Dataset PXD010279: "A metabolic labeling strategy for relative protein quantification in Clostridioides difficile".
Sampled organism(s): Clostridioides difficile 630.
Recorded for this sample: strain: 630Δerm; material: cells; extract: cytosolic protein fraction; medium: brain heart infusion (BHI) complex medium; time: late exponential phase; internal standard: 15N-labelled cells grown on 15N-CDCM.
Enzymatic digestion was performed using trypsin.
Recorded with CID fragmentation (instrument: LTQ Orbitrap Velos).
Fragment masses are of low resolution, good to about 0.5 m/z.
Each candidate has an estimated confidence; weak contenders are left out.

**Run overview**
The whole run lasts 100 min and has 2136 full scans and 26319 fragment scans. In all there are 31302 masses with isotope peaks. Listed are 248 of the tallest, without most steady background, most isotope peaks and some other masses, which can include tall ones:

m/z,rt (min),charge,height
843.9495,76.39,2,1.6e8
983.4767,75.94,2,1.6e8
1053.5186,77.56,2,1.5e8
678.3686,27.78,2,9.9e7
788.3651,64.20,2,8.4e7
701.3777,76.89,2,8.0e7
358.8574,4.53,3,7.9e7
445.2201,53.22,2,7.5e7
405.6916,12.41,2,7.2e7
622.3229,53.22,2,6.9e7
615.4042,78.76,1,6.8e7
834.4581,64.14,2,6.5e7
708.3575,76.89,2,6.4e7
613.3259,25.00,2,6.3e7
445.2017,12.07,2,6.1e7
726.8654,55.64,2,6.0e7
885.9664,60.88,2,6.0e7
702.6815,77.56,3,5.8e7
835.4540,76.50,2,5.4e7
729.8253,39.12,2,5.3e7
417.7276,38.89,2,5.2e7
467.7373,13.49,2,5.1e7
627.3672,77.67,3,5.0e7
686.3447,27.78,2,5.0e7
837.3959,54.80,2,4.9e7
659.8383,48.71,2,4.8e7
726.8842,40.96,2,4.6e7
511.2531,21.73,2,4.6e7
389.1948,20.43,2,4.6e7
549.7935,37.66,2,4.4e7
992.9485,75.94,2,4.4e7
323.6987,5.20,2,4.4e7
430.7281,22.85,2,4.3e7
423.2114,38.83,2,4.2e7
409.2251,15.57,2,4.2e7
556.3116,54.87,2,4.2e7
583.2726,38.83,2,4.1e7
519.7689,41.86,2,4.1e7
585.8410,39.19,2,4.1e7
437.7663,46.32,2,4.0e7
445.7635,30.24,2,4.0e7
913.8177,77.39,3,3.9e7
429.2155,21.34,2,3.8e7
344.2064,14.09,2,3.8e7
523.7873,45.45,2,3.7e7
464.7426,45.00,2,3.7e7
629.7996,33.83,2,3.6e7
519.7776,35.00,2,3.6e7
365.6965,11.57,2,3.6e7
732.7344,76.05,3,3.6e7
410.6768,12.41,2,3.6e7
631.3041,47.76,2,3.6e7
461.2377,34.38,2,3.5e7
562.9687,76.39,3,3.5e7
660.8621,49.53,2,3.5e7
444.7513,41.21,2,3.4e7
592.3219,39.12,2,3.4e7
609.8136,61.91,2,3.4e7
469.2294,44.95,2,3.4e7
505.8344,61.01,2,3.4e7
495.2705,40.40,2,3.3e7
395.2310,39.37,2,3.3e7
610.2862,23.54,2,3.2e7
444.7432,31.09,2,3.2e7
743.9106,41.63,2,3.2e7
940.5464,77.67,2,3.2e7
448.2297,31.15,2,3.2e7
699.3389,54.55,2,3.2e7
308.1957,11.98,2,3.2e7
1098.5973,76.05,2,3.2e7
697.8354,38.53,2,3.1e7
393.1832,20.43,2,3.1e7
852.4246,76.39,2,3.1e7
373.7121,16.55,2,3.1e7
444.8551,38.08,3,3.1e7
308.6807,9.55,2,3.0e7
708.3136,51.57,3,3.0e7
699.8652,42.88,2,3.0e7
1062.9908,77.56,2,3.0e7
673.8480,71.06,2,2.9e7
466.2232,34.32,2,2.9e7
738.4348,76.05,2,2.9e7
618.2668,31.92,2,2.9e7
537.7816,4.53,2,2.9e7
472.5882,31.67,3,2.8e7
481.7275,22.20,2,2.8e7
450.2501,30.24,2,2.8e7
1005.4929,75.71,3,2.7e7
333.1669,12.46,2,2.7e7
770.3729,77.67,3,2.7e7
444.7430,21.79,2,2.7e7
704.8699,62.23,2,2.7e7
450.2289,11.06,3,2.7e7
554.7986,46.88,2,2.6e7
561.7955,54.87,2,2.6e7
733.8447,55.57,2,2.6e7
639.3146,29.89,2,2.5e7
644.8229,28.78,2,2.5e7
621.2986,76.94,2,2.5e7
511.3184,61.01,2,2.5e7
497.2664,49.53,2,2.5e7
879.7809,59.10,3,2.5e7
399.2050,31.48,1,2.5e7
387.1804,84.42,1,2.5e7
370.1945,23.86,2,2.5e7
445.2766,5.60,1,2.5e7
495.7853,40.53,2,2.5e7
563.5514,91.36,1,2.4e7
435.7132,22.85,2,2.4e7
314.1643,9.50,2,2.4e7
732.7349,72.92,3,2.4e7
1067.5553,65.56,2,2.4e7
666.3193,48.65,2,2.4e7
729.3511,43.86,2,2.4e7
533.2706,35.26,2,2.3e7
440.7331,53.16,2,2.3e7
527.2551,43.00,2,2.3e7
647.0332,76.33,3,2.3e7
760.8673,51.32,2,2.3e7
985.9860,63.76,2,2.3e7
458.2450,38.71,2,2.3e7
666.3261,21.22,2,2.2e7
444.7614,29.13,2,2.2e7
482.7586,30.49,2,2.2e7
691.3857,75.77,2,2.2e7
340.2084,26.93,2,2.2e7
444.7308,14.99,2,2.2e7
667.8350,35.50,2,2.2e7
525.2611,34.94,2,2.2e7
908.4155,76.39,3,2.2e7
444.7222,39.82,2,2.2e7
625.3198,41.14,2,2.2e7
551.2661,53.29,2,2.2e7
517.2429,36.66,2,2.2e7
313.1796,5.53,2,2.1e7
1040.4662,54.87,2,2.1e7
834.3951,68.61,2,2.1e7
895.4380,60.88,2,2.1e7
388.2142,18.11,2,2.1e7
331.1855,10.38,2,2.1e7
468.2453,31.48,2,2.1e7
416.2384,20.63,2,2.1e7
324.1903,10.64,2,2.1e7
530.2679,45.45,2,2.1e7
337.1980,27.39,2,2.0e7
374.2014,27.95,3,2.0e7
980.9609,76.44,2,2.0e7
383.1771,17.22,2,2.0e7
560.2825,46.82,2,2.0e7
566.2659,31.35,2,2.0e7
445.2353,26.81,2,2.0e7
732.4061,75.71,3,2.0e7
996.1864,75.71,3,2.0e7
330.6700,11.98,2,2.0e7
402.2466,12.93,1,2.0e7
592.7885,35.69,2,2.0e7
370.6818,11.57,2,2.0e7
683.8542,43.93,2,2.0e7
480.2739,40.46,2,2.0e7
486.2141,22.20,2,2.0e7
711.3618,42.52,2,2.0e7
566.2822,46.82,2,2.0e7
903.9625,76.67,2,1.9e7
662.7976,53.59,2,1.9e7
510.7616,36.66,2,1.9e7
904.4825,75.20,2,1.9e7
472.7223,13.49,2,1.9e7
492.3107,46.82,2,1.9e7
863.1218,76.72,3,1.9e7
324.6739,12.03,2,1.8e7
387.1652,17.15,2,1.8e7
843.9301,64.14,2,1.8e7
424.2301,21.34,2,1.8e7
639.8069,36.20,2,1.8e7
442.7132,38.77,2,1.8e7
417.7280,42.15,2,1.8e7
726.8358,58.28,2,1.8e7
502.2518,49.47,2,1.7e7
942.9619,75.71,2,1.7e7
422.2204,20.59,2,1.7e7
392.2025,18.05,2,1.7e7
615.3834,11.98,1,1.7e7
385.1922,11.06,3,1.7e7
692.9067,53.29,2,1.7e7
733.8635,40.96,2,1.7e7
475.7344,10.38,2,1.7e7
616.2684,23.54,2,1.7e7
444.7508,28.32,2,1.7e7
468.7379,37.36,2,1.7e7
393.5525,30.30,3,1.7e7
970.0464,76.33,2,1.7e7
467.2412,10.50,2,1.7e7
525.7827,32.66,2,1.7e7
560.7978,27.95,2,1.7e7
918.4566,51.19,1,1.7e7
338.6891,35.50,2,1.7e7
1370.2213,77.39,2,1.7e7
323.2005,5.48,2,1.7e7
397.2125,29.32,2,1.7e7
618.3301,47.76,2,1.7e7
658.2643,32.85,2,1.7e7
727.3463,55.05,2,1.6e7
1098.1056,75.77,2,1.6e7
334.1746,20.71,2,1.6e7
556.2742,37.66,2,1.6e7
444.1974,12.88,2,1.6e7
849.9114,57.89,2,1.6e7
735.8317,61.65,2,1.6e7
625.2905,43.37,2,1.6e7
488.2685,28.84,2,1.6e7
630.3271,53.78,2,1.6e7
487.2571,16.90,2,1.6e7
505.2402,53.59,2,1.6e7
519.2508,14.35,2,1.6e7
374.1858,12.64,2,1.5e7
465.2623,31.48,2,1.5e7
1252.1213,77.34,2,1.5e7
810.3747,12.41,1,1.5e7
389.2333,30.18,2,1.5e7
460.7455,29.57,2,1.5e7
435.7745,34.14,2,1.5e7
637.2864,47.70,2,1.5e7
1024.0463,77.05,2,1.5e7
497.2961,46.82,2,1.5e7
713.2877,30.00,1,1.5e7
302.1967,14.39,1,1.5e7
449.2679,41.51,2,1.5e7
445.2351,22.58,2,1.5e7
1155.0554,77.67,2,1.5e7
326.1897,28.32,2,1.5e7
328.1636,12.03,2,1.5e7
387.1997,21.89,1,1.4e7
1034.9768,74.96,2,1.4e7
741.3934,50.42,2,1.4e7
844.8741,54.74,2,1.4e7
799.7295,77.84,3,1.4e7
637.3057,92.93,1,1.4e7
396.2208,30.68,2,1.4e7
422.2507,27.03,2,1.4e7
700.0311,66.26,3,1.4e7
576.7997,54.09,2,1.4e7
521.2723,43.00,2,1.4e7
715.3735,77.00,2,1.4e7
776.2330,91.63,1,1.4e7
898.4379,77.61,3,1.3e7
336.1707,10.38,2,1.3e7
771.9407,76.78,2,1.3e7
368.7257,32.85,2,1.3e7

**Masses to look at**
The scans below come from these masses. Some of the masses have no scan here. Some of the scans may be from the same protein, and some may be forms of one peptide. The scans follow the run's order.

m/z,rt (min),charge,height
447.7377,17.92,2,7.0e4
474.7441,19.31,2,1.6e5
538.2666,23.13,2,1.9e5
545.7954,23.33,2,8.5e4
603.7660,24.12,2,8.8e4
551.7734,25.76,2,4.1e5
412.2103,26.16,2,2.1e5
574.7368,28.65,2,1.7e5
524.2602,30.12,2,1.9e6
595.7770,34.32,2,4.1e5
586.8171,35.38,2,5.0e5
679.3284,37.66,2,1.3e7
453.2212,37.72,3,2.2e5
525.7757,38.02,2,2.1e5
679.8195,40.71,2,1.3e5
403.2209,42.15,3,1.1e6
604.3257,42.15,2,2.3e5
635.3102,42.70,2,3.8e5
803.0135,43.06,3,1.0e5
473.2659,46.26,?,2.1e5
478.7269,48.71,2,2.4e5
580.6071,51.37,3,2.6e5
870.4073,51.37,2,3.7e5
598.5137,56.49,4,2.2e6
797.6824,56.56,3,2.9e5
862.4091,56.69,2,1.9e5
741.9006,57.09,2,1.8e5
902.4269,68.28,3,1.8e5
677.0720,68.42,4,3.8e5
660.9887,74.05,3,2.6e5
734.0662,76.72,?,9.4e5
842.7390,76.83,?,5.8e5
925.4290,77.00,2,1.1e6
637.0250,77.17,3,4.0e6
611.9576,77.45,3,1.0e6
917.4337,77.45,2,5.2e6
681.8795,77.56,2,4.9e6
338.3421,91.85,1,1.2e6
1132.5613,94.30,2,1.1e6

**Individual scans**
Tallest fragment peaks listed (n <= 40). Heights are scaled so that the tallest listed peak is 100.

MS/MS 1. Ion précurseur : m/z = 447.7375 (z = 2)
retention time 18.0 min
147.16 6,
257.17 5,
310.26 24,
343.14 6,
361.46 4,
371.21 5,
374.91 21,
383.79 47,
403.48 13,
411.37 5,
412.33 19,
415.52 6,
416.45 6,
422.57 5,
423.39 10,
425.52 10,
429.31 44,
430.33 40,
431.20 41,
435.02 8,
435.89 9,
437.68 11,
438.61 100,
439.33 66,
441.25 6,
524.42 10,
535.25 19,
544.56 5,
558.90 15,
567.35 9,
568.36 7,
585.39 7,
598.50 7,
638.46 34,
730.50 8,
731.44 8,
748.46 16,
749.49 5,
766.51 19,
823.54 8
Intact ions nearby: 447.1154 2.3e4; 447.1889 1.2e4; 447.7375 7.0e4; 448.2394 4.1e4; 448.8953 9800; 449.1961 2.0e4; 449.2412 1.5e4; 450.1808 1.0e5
What each peak is: 147.16 -> y1; 310.26 -> y2; 343.14 -> b3; 585.39 -> b5; 748.46 -> b6; 374.91 -> b6^2+; 567.35 -> b5-H2O; 730.50 -> b6-H2O; 731.44 -> b6-NH3; 438.61 -> parent-H2O^2+; 749.49 -> b6 iso1
Best hit: NDLNKYK
Conf.: unlikely
Lower-ranked matches: KQADGTFK, unlikely; NIDKNYK, unlikely
Different peptides fit this precursor.
From: DUF4367 domain-containing protein (SAMEA1710456_01637, A0AAX3H0E2), if the peptide is right

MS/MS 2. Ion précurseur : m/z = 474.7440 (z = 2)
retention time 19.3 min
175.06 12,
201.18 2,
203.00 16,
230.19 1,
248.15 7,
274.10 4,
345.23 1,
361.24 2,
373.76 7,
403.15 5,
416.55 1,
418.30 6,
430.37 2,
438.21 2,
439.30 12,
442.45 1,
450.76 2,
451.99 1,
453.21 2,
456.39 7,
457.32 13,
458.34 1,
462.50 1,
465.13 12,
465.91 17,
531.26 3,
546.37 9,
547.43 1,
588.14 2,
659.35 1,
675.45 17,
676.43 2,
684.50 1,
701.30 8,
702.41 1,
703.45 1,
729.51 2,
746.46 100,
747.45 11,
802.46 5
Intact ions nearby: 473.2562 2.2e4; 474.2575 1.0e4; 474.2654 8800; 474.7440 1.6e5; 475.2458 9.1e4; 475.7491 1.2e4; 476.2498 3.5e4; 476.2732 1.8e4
What each peak is: 248.15 -> y2; 418.30 -> y4; 546.37 -> y5; 675.45 -> y6; 746.46 -> y7; 373.76 -> y7^2+; 439.30 -> y8^2+; 203.00 -> b2; 274.10 -> b3; 403.15 -> b4; 531.26 -> b5; 701.30 -> b7; 802.46 -> b8; 175.06 -> a2; 465.91 -> parent-H2O^2+; 547.43 -> y5 iso1; 676.43 -> y6 iso1; 702.41 -> b7 iso1; 747.45 -> y7 iso1
Best hit: AMAEQGITK
Conf.: confident
From: GTP 3',8-cyclase (moaA, Q186S0)

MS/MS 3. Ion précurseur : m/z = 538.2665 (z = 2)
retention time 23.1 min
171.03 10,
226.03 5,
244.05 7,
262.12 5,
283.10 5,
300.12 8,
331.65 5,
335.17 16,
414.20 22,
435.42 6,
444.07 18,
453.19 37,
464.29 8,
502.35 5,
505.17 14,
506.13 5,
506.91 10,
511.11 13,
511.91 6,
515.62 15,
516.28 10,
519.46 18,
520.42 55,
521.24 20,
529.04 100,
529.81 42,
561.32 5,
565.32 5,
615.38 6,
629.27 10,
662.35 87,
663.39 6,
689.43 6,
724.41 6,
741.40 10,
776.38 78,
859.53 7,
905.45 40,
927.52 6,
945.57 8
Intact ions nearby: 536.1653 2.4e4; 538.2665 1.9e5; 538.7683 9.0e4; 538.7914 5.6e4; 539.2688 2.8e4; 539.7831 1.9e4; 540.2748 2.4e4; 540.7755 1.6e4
What each peak is: 335.17 -> y3; 464.29 -> y4; 565.32 -> y5; 662.35 -> y6; 331.65 -> y6^2+; 776.38 -> y7; 905.45 -> y8; 453.19 -> y8^2+; 171.03 -> b2; 300.12 -> b3; 414.20 -> b4; 511.11 -> b5; 741.40 -> b7; 724.41 -> b7-NH3; 529.04 -> parent-H2O^2+; 663.39 -> y6 iso1
Best hit: GLENPTETSK
Conf.: confident
From: Peptidase, M19 family (CD630_28620, Q183V2)

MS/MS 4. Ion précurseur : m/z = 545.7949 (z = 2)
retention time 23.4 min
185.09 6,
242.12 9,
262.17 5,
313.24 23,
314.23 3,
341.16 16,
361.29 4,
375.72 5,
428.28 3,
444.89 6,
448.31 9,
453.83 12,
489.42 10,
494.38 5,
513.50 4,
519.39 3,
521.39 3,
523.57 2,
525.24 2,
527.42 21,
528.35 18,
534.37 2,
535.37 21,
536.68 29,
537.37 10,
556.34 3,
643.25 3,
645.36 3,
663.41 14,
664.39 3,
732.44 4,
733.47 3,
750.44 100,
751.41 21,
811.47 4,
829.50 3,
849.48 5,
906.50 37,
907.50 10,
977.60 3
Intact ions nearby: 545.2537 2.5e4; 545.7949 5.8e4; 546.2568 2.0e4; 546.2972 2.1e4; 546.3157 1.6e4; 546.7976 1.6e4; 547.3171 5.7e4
What each peak is: 262.17 -> y2; 361.29 -> y3; 448.31 -> y4; 535.37 -> y5; 663.41 -> y6; 750.44 -> y7; 375.72 -> y7^2+; 849.48 -> y8; 906.50 -> y9; 453.83 -> y9^2+; 977.60 -> y10; 489.42 -> y10^2+; 185.09 -> b2; 242.12 -> b3; 341.16 -> b4; 428.28 -> b5; 556.34 -> b6; 643.25 -> b7; 829.50 -> b9; 645.36 -> y6-H2O; 732.44 -> y7-H2O; 811.47 -> b9-H2O; 313.24 -> a4; 536.68 -> parent-H2O^2+; 664.39 -> y6 iso1; 751.41 -> y7 iso1; 907.50 -> y9 iso1
Best hit: LAGVSQSSVSR
Conf.: confident
From: Transcriptional regulator, LacI family (CD630_06830, Q189M9)

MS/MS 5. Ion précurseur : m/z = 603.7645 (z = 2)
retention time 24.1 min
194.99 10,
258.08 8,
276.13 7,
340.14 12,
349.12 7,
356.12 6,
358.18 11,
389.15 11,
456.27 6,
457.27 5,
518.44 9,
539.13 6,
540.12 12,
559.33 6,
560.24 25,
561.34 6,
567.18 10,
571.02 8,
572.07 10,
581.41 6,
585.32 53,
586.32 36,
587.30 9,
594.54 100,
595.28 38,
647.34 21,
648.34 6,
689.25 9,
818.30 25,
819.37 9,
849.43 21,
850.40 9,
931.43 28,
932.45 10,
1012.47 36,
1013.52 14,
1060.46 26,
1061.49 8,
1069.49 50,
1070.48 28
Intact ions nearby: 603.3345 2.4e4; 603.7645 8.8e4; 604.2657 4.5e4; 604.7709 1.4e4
What each peak is: 276.13 -> y2; 389.15 -> y3; 518.44 -> y4; 647.34 -> y5; 849.43 -> y7; 1012.47 -> y8; 1069.49 -> y9; 194.99 -> b2; 358.18 -> b3; 560.24 -> b5; 689.25 -> b6; 818.30 -> b7; 931.43 -> b8; 1060.46 -> b9; 258.08 -> y2-H2O; 340.14 -> b3-H2O; 594.54 -> parent-H2O^2+; 561.34 -> b5 iso1; 648.34 -> y5 iso1; 819.37 -> b7 iso1; 850.40 -> y7 iso1; 932.45 -> b8 iso1; 1013.52 -> y8 iso1; 1061.49 -> b9 iso1; 1070.48 -> y9 iso1
Best hit: HGYSDEEIEK
Conf.: confident
From: Peptidase, M19 family (CD630_28620, Q183V2)

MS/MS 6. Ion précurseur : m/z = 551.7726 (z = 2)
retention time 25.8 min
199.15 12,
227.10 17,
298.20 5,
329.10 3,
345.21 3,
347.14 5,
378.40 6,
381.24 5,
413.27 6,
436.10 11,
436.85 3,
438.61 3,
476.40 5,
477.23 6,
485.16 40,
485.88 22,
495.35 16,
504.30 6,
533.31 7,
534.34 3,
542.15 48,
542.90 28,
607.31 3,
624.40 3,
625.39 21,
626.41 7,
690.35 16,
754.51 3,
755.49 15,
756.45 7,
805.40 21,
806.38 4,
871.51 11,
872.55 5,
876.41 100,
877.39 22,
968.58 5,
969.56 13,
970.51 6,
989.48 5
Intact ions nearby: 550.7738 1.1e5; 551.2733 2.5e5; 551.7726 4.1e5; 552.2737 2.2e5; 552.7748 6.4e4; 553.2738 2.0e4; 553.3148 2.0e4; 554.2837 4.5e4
What each peak is: 504.30 -> y4; 690.35 -> y6; 805.40 -> y7; 876.41 -> y8; 989.48 -> y9; 495.35 -> y9^2+; 227.10 -> b2; 298.20 -> b3; 413.27 -> b4; 199.15 -> a2; 806.38 -> y7 iso1; 877.39 -> y8 iso1
Best hit: ILADGEEAER
Conf.: confident
From: Elongation factor G (fusA, Q18CF4)

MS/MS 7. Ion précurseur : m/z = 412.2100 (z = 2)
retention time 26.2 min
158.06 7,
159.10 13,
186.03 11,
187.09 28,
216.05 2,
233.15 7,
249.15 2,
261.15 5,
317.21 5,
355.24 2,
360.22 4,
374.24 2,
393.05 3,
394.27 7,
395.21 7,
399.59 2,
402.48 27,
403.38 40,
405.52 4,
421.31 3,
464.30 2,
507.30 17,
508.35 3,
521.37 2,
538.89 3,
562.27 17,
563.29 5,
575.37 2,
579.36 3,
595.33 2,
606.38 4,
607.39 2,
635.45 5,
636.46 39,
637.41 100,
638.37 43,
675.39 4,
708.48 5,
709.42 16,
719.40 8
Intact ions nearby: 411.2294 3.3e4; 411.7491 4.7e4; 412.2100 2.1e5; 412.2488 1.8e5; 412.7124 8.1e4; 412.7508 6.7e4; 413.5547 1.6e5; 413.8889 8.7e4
What each peak is: 261.15 -> y2; 360.22 -> y3; 507.30 -> y4; 638.37 -> y5; 709.42 -> y6; 186.03 -> b2; 317.21 -> b3; 464.30 -> b4; 563.29 -> b5; 158.06 -> a2; 403.38 -> parent-H2O^2+; 508.35 -> y4 iso1
Best hit: NAMFVNK
Conf.: confident
From: Succinate-semialdehyde dehydrogenase (NAD(P)+) (sucD, Q185L7)

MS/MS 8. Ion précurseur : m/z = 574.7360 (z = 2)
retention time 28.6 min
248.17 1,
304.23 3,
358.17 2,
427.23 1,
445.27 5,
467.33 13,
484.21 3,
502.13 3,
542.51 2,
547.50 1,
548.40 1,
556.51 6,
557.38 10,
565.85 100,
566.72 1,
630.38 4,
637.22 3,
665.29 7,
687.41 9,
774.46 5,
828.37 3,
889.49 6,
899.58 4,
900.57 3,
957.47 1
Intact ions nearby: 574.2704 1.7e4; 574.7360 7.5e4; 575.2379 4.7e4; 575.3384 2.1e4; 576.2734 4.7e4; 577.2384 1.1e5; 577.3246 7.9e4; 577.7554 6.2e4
What each peak is: 304.23 -> y2; 467.33 -> y3; 630.38 -> y4; 687.41 -> y5; 774.46 -> y6; 889.49 -> y7; 358.17 -> b3-NH3; 665.29 -> b6-NH3; 828.37 -> b7-NH3; 565.85 -> parent-H2O^2+
Best hit: QMDSGYYER
Conf.: confident
From: Conjugative transposon protein DUF1016 family, Tn1549-like, CTn5-Orf18 (CD630_18600, Q187H1)

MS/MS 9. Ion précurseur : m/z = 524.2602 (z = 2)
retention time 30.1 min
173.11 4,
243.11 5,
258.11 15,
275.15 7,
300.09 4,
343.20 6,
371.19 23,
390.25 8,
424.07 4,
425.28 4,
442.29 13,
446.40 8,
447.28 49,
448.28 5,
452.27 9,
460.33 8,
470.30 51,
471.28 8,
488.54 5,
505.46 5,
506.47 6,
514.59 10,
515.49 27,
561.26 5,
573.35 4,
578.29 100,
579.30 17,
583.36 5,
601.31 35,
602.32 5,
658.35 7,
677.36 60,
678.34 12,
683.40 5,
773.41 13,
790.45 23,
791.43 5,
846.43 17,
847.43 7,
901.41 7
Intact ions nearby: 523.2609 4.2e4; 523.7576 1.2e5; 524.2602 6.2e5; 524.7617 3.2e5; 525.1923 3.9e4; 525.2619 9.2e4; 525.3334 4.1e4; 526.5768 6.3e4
What each peak is: 275.15 -> y2; 390.25 -> y3; 447.28 -> y4; 578.29 -> y5; 677.36 -> y6; 790.45 -> y7; 460.33 -> y8^2+; 258.11 -> b3; 371.19 -> b4; 470.30 -> b5; 601.31 -> b6; 658.35 -> b7; 773.41 -> b8; 901.41 -> b9; 561.26 -> y5-NH3; 452.27 -> b5-H2O; 583.36 -> b6-H2O; 343.20 -> a4; 442.29 -> a5; 573.35 -> a6; 515.49 -> parent-H2O^2+; 448.28 -> y4 iso1; 471.28 -> b5 iso1; 579.30 -> y5 iso1; 602.32 -> b6 iso1; 678.34 -> y6 iso1; 791.43 -> y7 iso1
Best hit: AGELVMGDQK
Conf.: confident
From: PTS system, glucose-specific IIBC component (ptsG-BC, Q183A0)

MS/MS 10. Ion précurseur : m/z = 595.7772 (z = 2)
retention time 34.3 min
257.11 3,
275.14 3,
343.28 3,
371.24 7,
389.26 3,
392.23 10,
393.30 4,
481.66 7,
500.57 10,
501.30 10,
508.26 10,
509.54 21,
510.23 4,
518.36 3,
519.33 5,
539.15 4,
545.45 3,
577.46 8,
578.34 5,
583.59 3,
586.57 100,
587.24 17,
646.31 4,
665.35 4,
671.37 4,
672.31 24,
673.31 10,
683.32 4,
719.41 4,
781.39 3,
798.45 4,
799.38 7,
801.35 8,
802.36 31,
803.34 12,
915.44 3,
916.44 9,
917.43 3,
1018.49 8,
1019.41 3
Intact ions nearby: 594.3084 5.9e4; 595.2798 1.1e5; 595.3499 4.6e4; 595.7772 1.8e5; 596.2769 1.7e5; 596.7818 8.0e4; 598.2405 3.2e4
What each peak is: -
Best hit: unidentified

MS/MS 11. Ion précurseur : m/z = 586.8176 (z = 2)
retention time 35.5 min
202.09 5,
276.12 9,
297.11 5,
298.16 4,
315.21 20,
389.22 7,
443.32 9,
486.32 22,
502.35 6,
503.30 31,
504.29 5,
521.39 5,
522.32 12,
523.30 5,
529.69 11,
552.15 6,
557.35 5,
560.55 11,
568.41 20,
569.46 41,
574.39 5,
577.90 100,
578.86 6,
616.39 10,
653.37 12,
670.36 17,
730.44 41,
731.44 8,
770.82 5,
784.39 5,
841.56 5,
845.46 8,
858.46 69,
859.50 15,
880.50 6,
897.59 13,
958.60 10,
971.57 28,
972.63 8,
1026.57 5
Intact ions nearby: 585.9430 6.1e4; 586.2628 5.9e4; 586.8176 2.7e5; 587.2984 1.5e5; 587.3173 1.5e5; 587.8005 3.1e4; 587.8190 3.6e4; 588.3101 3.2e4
What each peak is: 276.12 -> y2; 389.22 -> y3; 503.30 -> y4; 616.39 -> y5; 730.44 -> y6; 858.46 -> y7; 971.57 -> y8; 529.69 -> y9^2+; 202.09 -> b2; 315.21 -> b3; 443.32 -> b4; 557.35 -> b5; 670.36 -> b6; 784.39 -> b7; 897.59 -> b8; 1026.57 -> b9; 841.56 -> y7-NH3; 297.11 -> b3-H2O; 653.37 -> b6-NH3; 880.50 -> b8-NH3; 486.32 -> y8^2+ or y4-NH3; 577.90 -> parent-H2O^2+; 504.29 -> y4 iso1; 731.44 -> y6 iso1; 859.50 -> y7 iso1; 972.63 -> y8 iso1
Best hit: NSLQNINIEK
Conf.: confident
From: Conjugative transposon protein DUF1016 family, Tn1549-like, CTn5-Orf18 (CD630_18600, Q187H1)

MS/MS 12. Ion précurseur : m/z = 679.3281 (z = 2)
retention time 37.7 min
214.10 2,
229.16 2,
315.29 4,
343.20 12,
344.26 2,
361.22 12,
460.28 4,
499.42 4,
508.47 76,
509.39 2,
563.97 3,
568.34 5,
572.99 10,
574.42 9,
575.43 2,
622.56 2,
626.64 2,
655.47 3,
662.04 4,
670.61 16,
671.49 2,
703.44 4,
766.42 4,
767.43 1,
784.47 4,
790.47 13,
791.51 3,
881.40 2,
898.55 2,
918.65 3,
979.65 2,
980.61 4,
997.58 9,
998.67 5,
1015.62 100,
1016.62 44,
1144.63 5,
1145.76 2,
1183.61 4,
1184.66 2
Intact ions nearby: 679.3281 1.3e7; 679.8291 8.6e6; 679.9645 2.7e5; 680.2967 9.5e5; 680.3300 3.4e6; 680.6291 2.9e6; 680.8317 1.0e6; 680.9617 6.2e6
What each peak is: 361.22 -> y2; 460.28 -> y3; 574.42 -> y4; 703.44 -> y5; 790.47 -> y6; 918.65 -> y7; 1015.62 -> y8; 508.47 -> y8^2+; 1144.63 -> y9; 572.99 -> y9^2+; 214.10 -> b3; 343.20 -> b4; 568.34 -> b6; 655.47 -> b7; 784.47 -> b8; 898.55 -> b9; 997.58 -> b10; 1183.61 -> b11; 563.97 -> y9-H2O^2+; 766.42 -> b8-H2O; 881.40 -> b9-NH3; 980.61 -> b10-NH3; 315.29 -> a4; 670.61 -> parent-H2O^2+; 575.43 -> y4 iso1; 791.51 -> y6 iso1; 998.67 -> b10 iso1; 1016.62 -> y8 iso1; 1145.76 -> y9 iso1; 1184.66 -> b11 iso1
Best hit: GGVEPQSENVWR
Conf.: confident
From: Elongation factor G (fusA, Q18CF4)

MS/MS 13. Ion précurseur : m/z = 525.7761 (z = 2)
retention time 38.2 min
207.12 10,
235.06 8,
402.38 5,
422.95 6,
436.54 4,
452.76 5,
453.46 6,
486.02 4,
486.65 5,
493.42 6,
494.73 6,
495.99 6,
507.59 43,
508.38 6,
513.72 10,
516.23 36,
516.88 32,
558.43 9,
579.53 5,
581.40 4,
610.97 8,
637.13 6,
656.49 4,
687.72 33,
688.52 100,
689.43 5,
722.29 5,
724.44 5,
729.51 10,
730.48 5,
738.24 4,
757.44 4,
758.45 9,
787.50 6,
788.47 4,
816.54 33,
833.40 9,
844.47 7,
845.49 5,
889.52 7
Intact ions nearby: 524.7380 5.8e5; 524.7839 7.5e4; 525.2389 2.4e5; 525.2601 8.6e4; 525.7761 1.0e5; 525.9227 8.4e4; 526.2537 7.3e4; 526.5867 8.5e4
What each peak is: 402.38 -> y4; 558.43 -> y6; 687.72 -> y7; 816.54 -> y8; 235.06 -> b2; 493.42 -> b4; 833.40 -> b8; 207.12 -> a2; 516.88 -> parent-H2O^2+
Best hit: SFEEGVAIAK
Conf.: confident
From: Succinate-semialdehyde dehydrogenase (NAD(P)+) (sucD, Q185L7)

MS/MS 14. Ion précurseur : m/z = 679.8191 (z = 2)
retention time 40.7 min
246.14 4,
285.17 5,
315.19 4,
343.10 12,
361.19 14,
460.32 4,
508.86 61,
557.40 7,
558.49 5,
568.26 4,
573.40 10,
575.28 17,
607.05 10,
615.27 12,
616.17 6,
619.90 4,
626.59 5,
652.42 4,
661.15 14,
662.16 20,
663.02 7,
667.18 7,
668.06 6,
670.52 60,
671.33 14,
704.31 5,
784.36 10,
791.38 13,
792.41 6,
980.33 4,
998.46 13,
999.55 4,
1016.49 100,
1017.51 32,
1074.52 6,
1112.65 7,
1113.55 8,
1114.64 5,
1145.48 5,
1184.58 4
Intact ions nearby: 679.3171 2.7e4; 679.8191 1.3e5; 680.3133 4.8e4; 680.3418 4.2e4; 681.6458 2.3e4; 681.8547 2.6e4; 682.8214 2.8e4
Relative to scan 12, this peptide measures about 0.98 Da heavier. Shared peaks include scan 12's b4, b6, b8, y2, y3, y8^2+ and y9^2+.
What each peak is: 361.19 -> y2; 460.32 -> y3; 575.28 -> y4; 704.31 -> y5; 791.38 -> y6; 1016.49 -> y8; 508.86 -> y8^2+; 1145.48 -> y9; 573.40 -> y9^2+; 343.10 -> b4; 568.26 -> b6; 784.36 -> b8; 998.46 -> b10; 1184.58 -> b11; 557.40 -> y4-H2O; 980.33 -> b10-H2O; 315.19 -> a4; 670.52 -> parent-H2O^2+; 792.41 -> y6 iso1; 1017.51 -> y8 iso1
Best hit: GGVEPQSEN[Deamidated]VWR
Conf.: confident
From: Elongation factor G (fusA, Q18CF4)

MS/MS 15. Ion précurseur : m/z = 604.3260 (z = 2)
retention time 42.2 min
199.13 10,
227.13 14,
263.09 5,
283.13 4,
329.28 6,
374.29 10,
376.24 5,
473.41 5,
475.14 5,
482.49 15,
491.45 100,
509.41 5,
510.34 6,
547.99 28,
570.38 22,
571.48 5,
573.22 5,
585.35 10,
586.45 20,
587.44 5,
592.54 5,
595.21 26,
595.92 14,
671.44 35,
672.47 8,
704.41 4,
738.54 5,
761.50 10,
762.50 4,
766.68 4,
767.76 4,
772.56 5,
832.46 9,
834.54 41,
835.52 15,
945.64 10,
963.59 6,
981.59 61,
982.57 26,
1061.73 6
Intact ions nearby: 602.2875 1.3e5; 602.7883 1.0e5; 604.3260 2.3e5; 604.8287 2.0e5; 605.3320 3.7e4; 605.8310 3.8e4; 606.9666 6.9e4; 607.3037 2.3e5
What each peak is: 570.38 -> y5; 671.44 -> y6; 834.54 -> y7; 981.59 -> y8; 491.45 -> y8^2+; 547.99 -> y9^2+; 227.13 -> b2; 374.29 -> b3; 1061.73 -> b9; 963.59 -> y8-H2O; 482.49 -> y8-H2O^2+; 199.13 -> a2; 509.41 -> a4; 595.21 -> parent-H2O^2+; 571.48 -> y5 iso1; 672.47 -> y6 iso1; 835.52 -> y7 iso1; 982.57 -> y8 iso1
Best hit: ILFYTGQTHK
Conf.: confident
From: Elongation factor G (fusA, Q18CF4)

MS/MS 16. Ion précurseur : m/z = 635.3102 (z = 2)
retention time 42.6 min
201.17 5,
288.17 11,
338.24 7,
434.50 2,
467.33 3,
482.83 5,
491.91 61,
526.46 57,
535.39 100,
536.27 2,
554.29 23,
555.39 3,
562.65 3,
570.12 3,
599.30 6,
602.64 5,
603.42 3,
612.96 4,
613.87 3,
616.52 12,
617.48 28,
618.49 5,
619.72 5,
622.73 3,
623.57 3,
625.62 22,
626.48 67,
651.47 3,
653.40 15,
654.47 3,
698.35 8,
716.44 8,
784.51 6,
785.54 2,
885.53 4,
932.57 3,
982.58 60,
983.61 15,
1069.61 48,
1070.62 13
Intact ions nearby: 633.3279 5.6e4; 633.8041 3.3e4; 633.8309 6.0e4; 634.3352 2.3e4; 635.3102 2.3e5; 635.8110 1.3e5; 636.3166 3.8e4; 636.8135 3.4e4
What each peak is: 338.24 -> y2; 467.33 -> y3; 554.29 -> y4; 653.40 -> y5; 784.51 -> y6; 885.53 -> y7; 982.58 -> y8; 491.91 -> y8^2+; 1069.61 -> y9; 535.39 -> y9^2+; 201.17 -> b2; 288.17 -> b3; 617.48 -> b6; 716.44 -> b7; 932.57 -> b9; 482.83 -> y8-H2O^2+; 526.46 -> y9-H2O^2+; 599.30 -> b6-H2O; 698.35 -> b7-H2O; 626.48 -> parent-H2O^2+; 555.39 -> y4 iso1; 618.49 -> b6 iso1; 654.47 -> y5 iso1; 983.61 -> y8 iso1; 1070.62 -> y9 iso1
Best hit: SLSPTMVSEYR
Conf.: confident
From: Conjugative transposon protein DUF1016 family, Tn1549-like, CTn5-Orf18 (CD630_18600, Q187H1)

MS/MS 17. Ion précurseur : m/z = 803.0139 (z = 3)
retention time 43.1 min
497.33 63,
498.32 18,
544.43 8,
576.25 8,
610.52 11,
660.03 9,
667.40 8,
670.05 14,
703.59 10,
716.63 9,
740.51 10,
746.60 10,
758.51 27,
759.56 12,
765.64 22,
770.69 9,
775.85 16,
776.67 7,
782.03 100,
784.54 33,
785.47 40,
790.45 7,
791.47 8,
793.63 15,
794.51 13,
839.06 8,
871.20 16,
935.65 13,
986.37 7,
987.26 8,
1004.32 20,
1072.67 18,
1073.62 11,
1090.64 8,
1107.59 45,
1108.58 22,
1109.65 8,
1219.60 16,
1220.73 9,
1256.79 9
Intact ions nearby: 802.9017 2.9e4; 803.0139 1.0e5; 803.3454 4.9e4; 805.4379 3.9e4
What each peak is: 576.25 -> y8^2+; 871.20 -> y14^2+; 935.65 -> y15^2+; 1004.32 -> y16^2+; 703.59 -> y17^3+; 746.60 -> y18^3+; 765.64 -> y19^3+; 667.40 -> b6
Best hit: IGETHEGASQMDWM[Oxidation]EQEKER
Conf.: possible
From: Elongation factor G (fusA, Q18CF4), if the peptide is right

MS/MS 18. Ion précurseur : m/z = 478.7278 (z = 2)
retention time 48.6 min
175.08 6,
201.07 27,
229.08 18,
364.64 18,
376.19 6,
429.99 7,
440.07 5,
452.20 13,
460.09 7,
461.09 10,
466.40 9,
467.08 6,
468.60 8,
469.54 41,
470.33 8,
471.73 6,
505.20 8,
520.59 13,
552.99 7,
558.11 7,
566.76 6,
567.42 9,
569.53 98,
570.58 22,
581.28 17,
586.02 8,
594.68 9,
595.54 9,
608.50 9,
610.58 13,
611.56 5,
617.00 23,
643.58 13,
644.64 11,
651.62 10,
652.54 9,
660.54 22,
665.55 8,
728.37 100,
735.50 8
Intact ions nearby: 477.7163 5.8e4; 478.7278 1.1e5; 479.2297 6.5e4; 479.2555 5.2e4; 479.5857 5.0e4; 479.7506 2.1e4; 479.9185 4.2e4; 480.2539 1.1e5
What each peak is: 175.08 -> y1; 452.20 -> y3; 581.28 -> y4; 728.37 -> y5; 364.64 -> y5^2+; 229.08 -> b2; 376.19 -> b3; 505.20 -> b4; 201.07 -> a2; 469.54 -> parent-H2O^2+
Best hit: DIFEYNR
Conf.: confident
From: Peptidase, M19 family (CD630_28620, Q183V2)

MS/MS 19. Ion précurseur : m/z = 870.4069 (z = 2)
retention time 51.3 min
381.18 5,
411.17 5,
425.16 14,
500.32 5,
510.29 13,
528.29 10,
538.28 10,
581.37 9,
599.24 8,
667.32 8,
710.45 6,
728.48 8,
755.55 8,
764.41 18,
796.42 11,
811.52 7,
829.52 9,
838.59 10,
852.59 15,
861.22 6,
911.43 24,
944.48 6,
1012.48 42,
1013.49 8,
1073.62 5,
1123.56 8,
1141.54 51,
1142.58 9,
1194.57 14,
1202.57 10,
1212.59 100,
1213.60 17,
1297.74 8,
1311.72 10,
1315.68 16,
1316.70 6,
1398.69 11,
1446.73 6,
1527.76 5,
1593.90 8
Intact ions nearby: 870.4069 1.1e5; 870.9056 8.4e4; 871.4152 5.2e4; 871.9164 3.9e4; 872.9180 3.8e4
What each peak is: 425.16 -> y3; 538.28 -> y4; 667.32 -> y5; 796.42 -> y6; 911.43 -> y7; 1012.48 -> y8; 1141.54 -> y9; 1212.59 -> y10; 1311.72 -> y11; 1398.69 -> y12; 1527.76 -> y13; 764.41 -> y13^2+; 528.29 -> b5; 599.24 -> b6; 728.48 -> b7; 829.52 -> b8; 944.48 -> b9; 1073.62 -> b10; 1202.57 -> b11; 1315.68 -> b12; 1446.73 -> b13; 1593.90 -> b14; 1123.56 -> y9-H2O; 1194.57 -> y10-H2O; 755.55 -> y13-H2O^2+; 411.17 -> b4-H2O; 510.29 -> b5-H2O; 581.37 -> b6-H2O; 710.45 -> b7-H2O; 811.52 -> b8-H2O; 1297.74 -> b12-H2O; 500.32 -> a5; 1013.49 -> y8 iso1; 1142.58 -> y9 iso1; 1213.60 -> y10 iso1; 1316.70 -> b12 iso1
Best hit: LVESVAETDEELMM[Oxidation]K
Conf.: probable
Lower-ranked matches: LVESVAETDEELM[Oxidation]MK, unlikely
Same sequence; the site is what is uncertain.
From: Elongation factor G (fusA, Q18CF4)

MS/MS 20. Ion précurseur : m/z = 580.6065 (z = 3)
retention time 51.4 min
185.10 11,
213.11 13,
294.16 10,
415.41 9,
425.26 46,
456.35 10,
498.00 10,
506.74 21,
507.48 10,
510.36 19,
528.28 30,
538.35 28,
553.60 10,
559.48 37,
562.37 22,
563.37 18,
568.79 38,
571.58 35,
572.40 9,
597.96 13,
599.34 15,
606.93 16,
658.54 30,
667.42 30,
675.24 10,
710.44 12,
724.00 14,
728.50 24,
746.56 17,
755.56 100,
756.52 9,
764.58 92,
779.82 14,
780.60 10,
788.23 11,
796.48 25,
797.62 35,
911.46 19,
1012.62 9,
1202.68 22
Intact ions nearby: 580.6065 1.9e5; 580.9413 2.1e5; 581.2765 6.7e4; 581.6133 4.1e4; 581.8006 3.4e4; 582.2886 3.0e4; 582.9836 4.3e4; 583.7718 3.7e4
Same neutral mass as scan 19, in a different charge state and at about the same time. Shared peaks include that scan's b11, y3, y4, y5, y6, y7, y8 and y13^2+.
What each peak is: 294.16 -> y2; 425.26 -> y3; 538.35 -> y4; 667.42 -> y5; 796.48 -> y6; 911.46 -> y7; 456.35 -> y7^2+; 1012.62 -> y8; 506.74 -> y8^2+; 571.58 -> y9^2+; 606.93 -> y10^2+; 764.58 -> y13^2+; 599.34 -> b6; 728.50 -> b7; 415.41 -> b8^2+; 1202.68 -> b11; 658.54 -> b12^2+; 724.00 -> b13^2+; 797.62 -> b14^2+; 498.00 -> y8-H2O^2+; 562.37 -> y9-H2O^2+; 597.96 -> y10-H2O^2+; 755.56 -> y13-H2O^2+; 510.36 -> b5-H2O; 710.44 -> b7-H2O; 213.11 -> b2 or y3^2+; 528.28 -> b5 or b10-H2O^2+
Best hit: LVESVAETDEELMM[Oxidation]K
Conf.: probable
From: Elongation factor G (fusA, Q18CF4)

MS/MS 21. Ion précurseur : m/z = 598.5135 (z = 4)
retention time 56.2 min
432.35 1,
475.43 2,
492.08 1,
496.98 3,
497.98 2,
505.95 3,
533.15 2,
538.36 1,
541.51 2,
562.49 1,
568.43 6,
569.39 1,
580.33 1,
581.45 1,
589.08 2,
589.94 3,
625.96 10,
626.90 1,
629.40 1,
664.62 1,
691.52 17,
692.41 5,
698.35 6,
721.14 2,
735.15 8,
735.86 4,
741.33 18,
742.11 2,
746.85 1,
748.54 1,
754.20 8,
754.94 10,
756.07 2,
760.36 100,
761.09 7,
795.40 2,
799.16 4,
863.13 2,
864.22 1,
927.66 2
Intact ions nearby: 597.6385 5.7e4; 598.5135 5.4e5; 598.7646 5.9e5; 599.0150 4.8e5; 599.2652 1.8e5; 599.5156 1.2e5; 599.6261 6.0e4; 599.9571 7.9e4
What each peak is: 475.43 -> y7^2+; 568.43 -> y8^2+; 625.96 -> y9^2+; 691.52 -> y10^2+; 799.16 -> y12^2+; 863.13 -> y14^2+; 927.66 -> y15^2+; 741.33 -> y18^3+; 760.36 -> y19^3+; 795.40 -> b8; 505.95 -> b10^2+; 735.15 -> y18-H2O^3+
Best hit: IGETHEGASQMDWMEQEKER
Conf.: confident
From: Elongation factor G (fusA, Q18CF4)

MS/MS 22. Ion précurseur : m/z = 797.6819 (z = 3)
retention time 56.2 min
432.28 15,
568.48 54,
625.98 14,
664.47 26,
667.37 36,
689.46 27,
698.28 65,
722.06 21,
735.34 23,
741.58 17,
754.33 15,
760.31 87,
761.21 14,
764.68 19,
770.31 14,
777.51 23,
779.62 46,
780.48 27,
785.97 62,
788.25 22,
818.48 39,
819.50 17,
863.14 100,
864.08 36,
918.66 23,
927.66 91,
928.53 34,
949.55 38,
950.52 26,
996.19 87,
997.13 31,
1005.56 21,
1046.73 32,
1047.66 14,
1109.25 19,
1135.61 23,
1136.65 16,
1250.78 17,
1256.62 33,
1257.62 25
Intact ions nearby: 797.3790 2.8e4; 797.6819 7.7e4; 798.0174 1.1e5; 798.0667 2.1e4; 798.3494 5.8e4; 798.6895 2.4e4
The same neutral mass as scan 21, at another charge and at about the same time. Shared peaks include scan 21's y8^2+, y9^2+, y14^2+, y15^2+ and y19^3+.
What each peak is: 432.28 -> y3; 689.46 -> y5; 818.48 -> y6; 949.55 -> y7; 1135.61 -> y8; 568.48 -> y8^2+; 625.98 -> y9^2+; 863.14 -> y14^2+; 927.66 -> y15^2+; 996.19 -> y16^2+; 664.47 -> y16^3+; 1046.73 -> y17^2+; 698.28 -> y17^3+; 760.31 -> y19^3+; 667.37 -> b6; 1256.62 -> b12; 722.06 -> b13^2+; 1109.25 -> b19^2+; 918.66 -> y15-H2O^2+; 777.51 -> b8-H2O; 819.50 -> y6 iso1; 950.52 -> y7 iso1; 1136.65 -> y8 iso1; 1257.62 -> b12 iso1
Best hit: IGETHEGASQMDWMEQEKER
Conf.: confident
From: Elongation factor G (fusA, Q18CF4)

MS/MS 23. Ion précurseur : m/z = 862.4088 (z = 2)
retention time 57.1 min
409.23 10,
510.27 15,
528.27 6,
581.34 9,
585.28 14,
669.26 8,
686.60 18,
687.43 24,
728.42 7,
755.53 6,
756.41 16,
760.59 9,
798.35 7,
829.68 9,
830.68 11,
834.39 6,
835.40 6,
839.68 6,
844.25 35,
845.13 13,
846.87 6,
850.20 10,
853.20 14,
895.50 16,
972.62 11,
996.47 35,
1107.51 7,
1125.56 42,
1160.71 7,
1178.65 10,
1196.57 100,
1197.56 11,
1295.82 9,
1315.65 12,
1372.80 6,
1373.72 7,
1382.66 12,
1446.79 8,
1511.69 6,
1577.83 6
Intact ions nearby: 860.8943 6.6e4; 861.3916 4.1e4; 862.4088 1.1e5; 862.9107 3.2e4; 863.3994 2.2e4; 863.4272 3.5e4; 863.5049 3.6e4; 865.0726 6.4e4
Compared with scan 20, this peptide measures about 15.99 Da lighter. Shared peaks include scan 20's b7. Moved by the same mass, divided by the ion's charge: that scan's y3 to 409.23, y7 to 895.50, y8 to 996.47, y13^2+ to 756.41.
What each peak is: 409.23 -> y3; 895.50 -> y7; 996.47 -> y8; 1125.56 -> y9; 1196.57 -> y10; 1295.82 -> y11; 1382.66 -> y12; 1511.69 -> y13; 756.41 -> y13^2+; 528.27 -> b5; 728.42 -> b7; 829.68 -> b8; 1315.65 -> b12; 1446.79 -> b13; 1577.83 -> b14; 1107.51 -> y9-H2O; 1178.65 -> y10-H2O; 510.27 -> b5-H2O; 581.34 -> b6-H2O; 1197.56 -> y10 iso1
Best hit: LVESVAETDEELMMK
Conf.: confident
From: Elongation factor G (fusA, Q18CF4)

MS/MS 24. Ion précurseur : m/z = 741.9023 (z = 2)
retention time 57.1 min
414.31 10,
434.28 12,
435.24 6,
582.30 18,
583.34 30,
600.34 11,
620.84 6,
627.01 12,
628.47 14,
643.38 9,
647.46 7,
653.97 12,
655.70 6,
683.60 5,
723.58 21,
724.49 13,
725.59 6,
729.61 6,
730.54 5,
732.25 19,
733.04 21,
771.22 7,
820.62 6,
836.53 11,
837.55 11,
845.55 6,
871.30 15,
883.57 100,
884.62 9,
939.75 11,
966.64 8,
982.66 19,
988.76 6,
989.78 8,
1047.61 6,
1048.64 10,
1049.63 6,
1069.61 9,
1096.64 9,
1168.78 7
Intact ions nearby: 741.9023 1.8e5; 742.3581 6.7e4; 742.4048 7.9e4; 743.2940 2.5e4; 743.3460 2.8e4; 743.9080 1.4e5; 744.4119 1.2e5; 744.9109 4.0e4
What each peak is: 414.31 -> y4; 883.57 -> y8; 982.66 -> y9; 1168.78 -> y11; 628.47 -> y12^2+; 600.34 -> b6; 1069.61 -> b10; 582.30 -> b6-H2O; 583.34 -> b6-NH3; 733.04 -> parent-H2O^2+; 884.62 -> y8 iso1
Best hit: LNSN[Deamidated]AVPMQLPIGK
Conf.: probable
From: Elongation factor G (fusA, Q18CF4)

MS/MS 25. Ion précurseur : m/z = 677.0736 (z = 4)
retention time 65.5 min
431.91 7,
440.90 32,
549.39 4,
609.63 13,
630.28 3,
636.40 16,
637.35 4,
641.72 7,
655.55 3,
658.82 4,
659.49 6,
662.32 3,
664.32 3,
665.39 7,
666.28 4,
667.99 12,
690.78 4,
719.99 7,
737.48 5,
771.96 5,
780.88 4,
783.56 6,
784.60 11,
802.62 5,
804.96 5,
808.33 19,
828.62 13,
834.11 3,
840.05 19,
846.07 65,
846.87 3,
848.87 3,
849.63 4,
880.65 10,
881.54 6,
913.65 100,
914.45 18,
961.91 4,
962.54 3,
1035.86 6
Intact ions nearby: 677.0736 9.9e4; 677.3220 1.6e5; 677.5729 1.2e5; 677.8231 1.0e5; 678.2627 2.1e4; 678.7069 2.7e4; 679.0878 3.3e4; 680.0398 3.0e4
What each peak is: 549.39 -> y5; 636.40 -> y6; 783.56 -> y7; 880.65 -> y8; 440.90 -> y8^2+; 808.33 -> y22^3+; 846.07 -> y23^3+; 913.65 -> b17^2+; 609.63 -> b17^3+; 828.62 -> a9; 784.60 -> b15^2+ or y21^3+; 840.05 -> b16-H2O^2+ or y23-H2O^3+; 637.35 -> y6 iso1; 881.54 -> y8 iso1
Best hit: GILADGEEAERHSSDEEPFSALAFK
Conf.: probable
From: Elongation factor G (fusA, Q18CF4)

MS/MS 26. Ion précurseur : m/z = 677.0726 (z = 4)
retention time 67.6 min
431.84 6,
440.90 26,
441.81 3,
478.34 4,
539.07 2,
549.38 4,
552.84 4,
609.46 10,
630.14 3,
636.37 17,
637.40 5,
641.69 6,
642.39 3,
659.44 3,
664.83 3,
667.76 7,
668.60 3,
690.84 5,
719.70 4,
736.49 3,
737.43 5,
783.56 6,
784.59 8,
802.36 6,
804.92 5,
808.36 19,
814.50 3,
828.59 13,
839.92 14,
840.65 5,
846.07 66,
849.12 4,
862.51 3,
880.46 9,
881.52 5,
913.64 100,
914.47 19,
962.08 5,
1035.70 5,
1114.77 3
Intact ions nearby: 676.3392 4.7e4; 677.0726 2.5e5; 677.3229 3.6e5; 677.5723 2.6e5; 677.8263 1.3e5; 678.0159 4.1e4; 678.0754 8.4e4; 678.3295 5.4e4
The same precursor as scan 25, but 2 min later. Recurring here: that scan's b17^2+, b17^3+, y5, y6, y8, y8^2+, y22^3+ and y23^3+.
What each peak is: 478.34 -> y4; 549.38 -> y5; 636.37 -> y6; 880.46 -> y8; 440.90 -> y8^2+; 808.36 -> y22^3+; 846.07 -> y23^3+; 849.12 -> b16^2+; 913.64 -> b17^2+; 609.46 -> b17^3+; 962.08 -> b18^2+; 1035.70 -> b19^2+; 1114.77 -> b21^2+; 862.51 -> y8-H2O; 784.59 -> b15^2+ or y21^3+; 839.92 -> b16-H2O^2+ or y23-H2O^3+; 637.40 -> y6 iso1; 881.52 -> y8 iso1
Best hit: GILADGEEAERHSSDEEPFSALAFK
Conf.: probable
From: Elongation factor G (fusA, Q18CF4)

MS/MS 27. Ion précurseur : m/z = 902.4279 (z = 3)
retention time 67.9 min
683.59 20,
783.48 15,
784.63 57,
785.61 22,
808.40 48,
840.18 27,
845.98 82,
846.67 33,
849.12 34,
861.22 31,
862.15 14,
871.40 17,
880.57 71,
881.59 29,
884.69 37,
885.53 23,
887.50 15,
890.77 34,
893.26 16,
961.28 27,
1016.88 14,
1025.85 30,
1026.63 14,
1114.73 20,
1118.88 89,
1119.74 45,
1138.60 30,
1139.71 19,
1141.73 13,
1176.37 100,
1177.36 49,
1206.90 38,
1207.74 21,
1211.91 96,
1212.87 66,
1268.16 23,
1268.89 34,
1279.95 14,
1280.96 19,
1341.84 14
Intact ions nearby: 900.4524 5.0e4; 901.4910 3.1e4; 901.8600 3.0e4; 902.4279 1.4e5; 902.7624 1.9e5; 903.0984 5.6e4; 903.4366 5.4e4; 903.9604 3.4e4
Same neutral mass as scan 26, at another charge and at about the same time. Recurring here: scan 26's b16^2+, b21^2+, y8, y22^3+ and y23^3+.
What each peak is: 783.48 -> y7; 880.57 -> y8; 1138.60 -> y10; 861.22 -> y15^2+; 961.28 -> y17^2+; 1025.85 -> y18^2+; 1118.88 -> y20^2+; 1176.37 -> y21^2+; 1211.91 -> y22^2+; 808.40 -> y22^3+; 1268.16 -> y23^2+; 845.98 -> y23^3+; 1141.73 -> b11; 683.59 -> b13^2+; 849.12 -> b16^2+; 1114.73 -> b21^2+; 1206.90 -> b23^2+; 1279.95 -> b24^2+; 784.63 -> b15^2+ or y21^3+; 881.59 -> y8 iso1; 1139.71 -> y10 iso1
Best hit: GILADGEEAERHSSDEEPFSALAFK
Conf.: confident
From: Elongation factor G (fusA, Q18CF4)

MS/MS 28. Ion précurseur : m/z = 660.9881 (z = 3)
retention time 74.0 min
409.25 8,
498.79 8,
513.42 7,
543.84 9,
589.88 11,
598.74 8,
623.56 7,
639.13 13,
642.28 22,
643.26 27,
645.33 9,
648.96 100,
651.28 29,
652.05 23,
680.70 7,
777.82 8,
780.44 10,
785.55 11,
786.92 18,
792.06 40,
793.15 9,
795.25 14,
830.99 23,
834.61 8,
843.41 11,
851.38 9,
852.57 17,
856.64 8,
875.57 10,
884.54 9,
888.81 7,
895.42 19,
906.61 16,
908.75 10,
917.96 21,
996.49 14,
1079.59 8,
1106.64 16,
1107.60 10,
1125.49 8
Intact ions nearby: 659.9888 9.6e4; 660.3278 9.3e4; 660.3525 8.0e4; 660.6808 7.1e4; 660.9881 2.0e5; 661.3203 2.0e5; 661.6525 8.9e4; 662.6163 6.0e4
Relative to scan 23, the neutral mass is about 257.14 Da heavier. The peaks in common include that scan's y3, y7, y8 and y9. Shifted by that mass: scan 23's b5 to 785.55 (b7 here).
What each peak is: 409.25 -> y3; 651.28 -> y5; 780.44 -> y6; 895.42 -> y7; 996.49 -> y8; 498.79 -> y8^2+; 1125.49 -> y9; 598.74 -> y10^2+; 785.55 -> b7; 856.64 -> b8; 543.84 -> b10^2+; 786.92 -> b14^2+; 852.57 -> b15^2+; 589.88 -> y10-H2O^2+; 843.41 -> b15-H2O^2+
Best hit: EKLVESVAETDEELMMK
Conf.: confident
From: Elongation factor G (fusA, Q18CF4)

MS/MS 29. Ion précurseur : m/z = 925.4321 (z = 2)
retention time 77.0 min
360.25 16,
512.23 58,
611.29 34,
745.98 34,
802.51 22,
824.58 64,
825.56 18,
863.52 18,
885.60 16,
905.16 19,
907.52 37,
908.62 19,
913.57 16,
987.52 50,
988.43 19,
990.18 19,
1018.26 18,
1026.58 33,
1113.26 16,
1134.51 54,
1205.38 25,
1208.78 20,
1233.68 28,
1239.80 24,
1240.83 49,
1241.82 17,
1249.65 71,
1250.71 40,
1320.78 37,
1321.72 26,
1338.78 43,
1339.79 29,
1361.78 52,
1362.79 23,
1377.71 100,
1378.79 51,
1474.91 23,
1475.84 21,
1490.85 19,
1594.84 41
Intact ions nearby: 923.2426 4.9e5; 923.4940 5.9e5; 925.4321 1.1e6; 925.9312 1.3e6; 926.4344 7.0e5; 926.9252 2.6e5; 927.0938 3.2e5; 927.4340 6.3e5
What each peak is: 512.23 -> y4; 611.29 -> y5; 824.58 -> y7; 987.52 -> y8; 1134.51 -> y9; 1249.65 -> y10; 1320.78 -> y11; 1377.71 -> y12; 1490.85 -> y13; 745.98 -> y13^2+; 802.51 -> y14^2+; 360.25 -> b3; 863.52 -> b8; 1026.58 -> b9; 1239.80 -> b11; 1338.78 -> b12; 825.56 -> y7 iso1; 988.43 -> y8 iso1; 1250.71 -> y10 iso1; 1339.79 -> b12 iso1; 1378.79 -> y12 iso1
Best hit: MDILGADFYNVVSM[Oxidation]MK
Conf.: possible
Lower-ranked matches: MDILGADFYNVVSMM[Oxidation]K, possible
Same sequence; the site is what is uncertain.
From: Elongation factor G (fusA, Q18CF4)

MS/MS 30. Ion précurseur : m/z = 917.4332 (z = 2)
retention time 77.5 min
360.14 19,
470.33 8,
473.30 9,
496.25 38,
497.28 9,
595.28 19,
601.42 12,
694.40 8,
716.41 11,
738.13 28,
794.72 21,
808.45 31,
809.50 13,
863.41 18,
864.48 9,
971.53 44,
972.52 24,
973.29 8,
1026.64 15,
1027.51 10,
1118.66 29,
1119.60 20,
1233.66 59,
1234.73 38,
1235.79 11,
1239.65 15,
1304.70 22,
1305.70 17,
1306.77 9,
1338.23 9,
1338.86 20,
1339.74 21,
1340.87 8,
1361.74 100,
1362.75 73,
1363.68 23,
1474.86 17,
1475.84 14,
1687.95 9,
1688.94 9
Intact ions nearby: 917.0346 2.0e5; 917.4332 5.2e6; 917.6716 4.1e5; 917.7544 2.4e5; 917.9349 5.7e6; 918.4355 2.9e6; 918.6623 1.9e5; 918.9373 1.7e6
What each peak is: 496.25 -> y4; 595.28 -> y5; 694.40 -> y6; 808.45 -> y7; 971.53 -> y8; 1118.66 -> y9; 1233.66 -> y10; 1304.70 -> y11; 1361.74 -> y12; 1474.86 -> y13; 738.13 -> y13^2+; 794.72 -> y14^2+; 360.14 -> b3; 473.30 -> b4; 601.42 -> b6; 716.41 -> b7; 863.41 -> b8; 1026.64 -> b9; 1239.65 -> b11; 1338.86 -> b12; 1687.95 -> b15; 497.28 -> y4 iso1; 809.50 -> y7 iso1; 864.48 -> b8 iso1; 972.52 -> y8 iso1; 1027.51 -> b9 iso1; 1119.60 -> y9 iso1; 1234.73 -> y10 iso1; 1305.70 -> y11 iso1; 1339.74 -> b12 iso1; 1362.75 -> y12 iso1; 1475.84 -> y13 iso1; 1688.94 -> b15 iso1
Best hit: MDILGADFYNVVSMMK
Conf.: confident
From: Elongation factor G (fusA, Q18CF4)

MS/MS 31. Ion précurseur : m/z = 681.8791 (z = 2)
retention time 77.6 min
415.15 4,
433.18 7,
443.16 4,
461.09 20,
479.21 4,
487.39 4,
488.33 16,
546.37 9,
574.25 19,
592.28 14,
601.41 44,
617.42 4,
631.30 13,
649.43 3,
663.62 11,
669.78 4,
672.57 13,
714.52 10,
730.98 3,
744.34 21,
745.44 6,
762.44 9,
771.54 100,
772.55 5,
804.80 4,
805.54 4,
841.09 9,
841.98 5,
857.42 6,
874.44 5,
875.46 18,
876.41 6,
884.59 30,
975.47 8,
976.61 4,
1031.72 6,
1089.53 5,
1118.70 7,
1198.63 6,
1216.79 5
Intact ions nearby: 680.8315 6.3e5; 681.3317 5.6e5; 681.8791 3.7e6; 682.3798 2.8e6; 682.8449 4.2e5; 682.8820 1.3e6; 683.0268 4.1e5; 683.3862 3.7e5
What each peak is: 488.33 -> y4; 601.41 -> y5; 714.52 -> y6; 771.54 -> y7; 884.59 -> y8; 1031.72 -> y9; 1118.70 -> y10; 617.42 -> y11^2+; 479.21 -> b4; 592.28 -> b5; 649.43 -> b6; 762.44 -> b7; 875.46 -> b8; 461.09 -> b4-H2O; 574.25 -> b5-H2O; 631.30 -> b6-H2O; 744.34 -> b7-H2O; 857.42 -> b8-H2O; 1198.63 -> b11-H2O; 745.44 -> b7-H2O iso1; 772.55 -> y7 iso1; 876.41 -> b8 iso1
Best hit: EDSFIGIIDLLK
Conf.: confident
From: Elongation factor G (fusA, Q18CF4)

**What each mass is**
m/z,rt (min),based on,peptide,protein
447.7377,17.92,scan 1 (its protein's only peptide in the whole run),NDLNKYK (only a guess),"DUF4367 domain-containing protein (A0AAX3H0E2), if the peptide is right (rests on one peptide)"
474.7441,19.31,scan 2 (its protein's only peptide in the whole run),AMAEQGITK,moaA (rests on one peptide)
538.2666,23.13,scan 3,GLENPTETSK,"Peptidase, M19 family (Q183V2)"
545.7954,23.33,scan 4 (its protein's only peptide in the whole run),LAGVSQSSVSR,"Transcriptional regulator, LacI family (Q189M9) (rests on one peptide)"
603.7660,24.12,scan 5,HGYSDEEIEK,"Peptidase, M19 family (Q183V2)"
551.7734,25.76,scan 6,ILADGEEAER,fusA
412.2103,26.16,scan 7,NAMFVNK,sucD
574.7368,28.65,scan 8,QMDSGYYER,"Conjugative transposon protein DUF1016 family, Tn1549-like, CTn5-Orf18 (Q187H1)"
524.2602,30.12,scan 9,AGELVMGDQK,ptsG-BC
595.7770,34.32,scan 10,not assigned,-
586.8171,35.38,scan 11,NSLQNINIEK,"Conjugative transposon protein DUF1016 family, Tn1549-like, CTn5-Orf18 (Q187H1)"
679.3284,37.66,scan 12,GGVEPQSENVWR,fusA
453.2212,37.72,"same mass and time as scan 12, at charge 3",GGVEPQSENVWR,fusA
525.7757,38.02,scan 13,SFEEGVAIAK,sucD
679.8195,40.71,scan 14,GGVEPQSEN[Deamidated]VWR,fusA
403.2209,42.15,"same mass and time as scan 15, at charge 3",ILFYTGQTHK,fusA
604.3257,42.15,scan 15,ILFYTGQTHK,fusA
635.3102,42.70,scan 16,SLSPTMVSEYR,"Conjugative transposon protein DUF1016 family, Tn1549-like, CTn5-Orf18 (Q187H1)"
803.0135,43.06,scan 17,IGETHEGASQMDWM[Oxidation]EQEKER (uncertain),"fusA, if the peptide is right"
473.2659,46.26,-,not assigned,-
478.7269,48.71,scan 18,DIFEYNR,"Peptidase, M19 family (Q183V2)"
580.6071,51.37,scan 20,LVESVAETDEELMM[Oxidation]K,fusA
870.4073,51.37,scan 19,LVESVAETDEELMM[Oxidation]K (site uncertain),fusA
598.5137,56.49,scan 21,IGETHEGASQMDWMEQEKER,fusA
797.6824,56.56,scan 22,IGETHEGASQMDWMEQEKER,fusA
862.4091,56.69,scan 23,LVESVAETDEELMMK,fusA
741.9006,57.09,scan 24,LNSN[Deamidated]AVPMQLPIGK,fusA
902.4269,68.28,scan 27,GILADGEEAERHSSDEEPFSALAFK,fusA
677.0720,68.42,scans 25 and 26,GILADGEEAERHSSDEEPFSALAFK,fusA
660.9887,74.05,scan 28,EKLVESVAETDEELMMK,fusA
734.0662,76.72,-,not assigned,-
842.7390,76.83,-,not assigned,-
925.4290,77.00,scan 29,MDILGADFYNVVSM[Oxidation]MK (site uncertain),fusA
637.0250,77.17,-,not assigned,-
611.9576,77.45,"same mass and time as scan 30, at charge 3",MDILGADFYNVVSMMK,fusA
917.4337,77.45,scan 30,MDILGADFYNVVSMMK,fusA
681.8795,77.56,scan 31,EDSFIGIIDLLK,fusA
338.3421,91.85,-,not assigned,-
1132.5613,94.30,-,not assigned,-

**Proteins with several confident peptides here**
- Scans 3, 5 and 18: 3 peptides of Peptidase, M19 family (CD630_28620, Q183V2). These scans cover residues 73-79, 357-366 and 375-384 of its 399 residues.
- Scans 6, 12, 14, 15, 19, 20, 21, 22, 23, 24, 25, 26, 27, 28, 29, 30 and 31: 10 peptides of Elongation factor G (fusA, Q18CF4). These scans cover residues 30-59, 110-121, 137-152, 155-180, 212-228 and 289-313 of its 688 residues. Scan 17 may belong here too.
- Scans 7 and 13: 2 peptides of Succinate-semialdehyde dehydrogenase (NAD(P)+) (sucD, Q185L7). These scans cover residues 290-296 and 354-363 of its 463 residues.
- Scans 8, 11 and 16: 3 peptides of Conjugative transposon protein DUF1016 family, Tn1549-like, CTn5-Orf18 (CD630_18600, Q187H1). These scans cover residues 6-15, 150-158 and 308-318 of its 348 residues.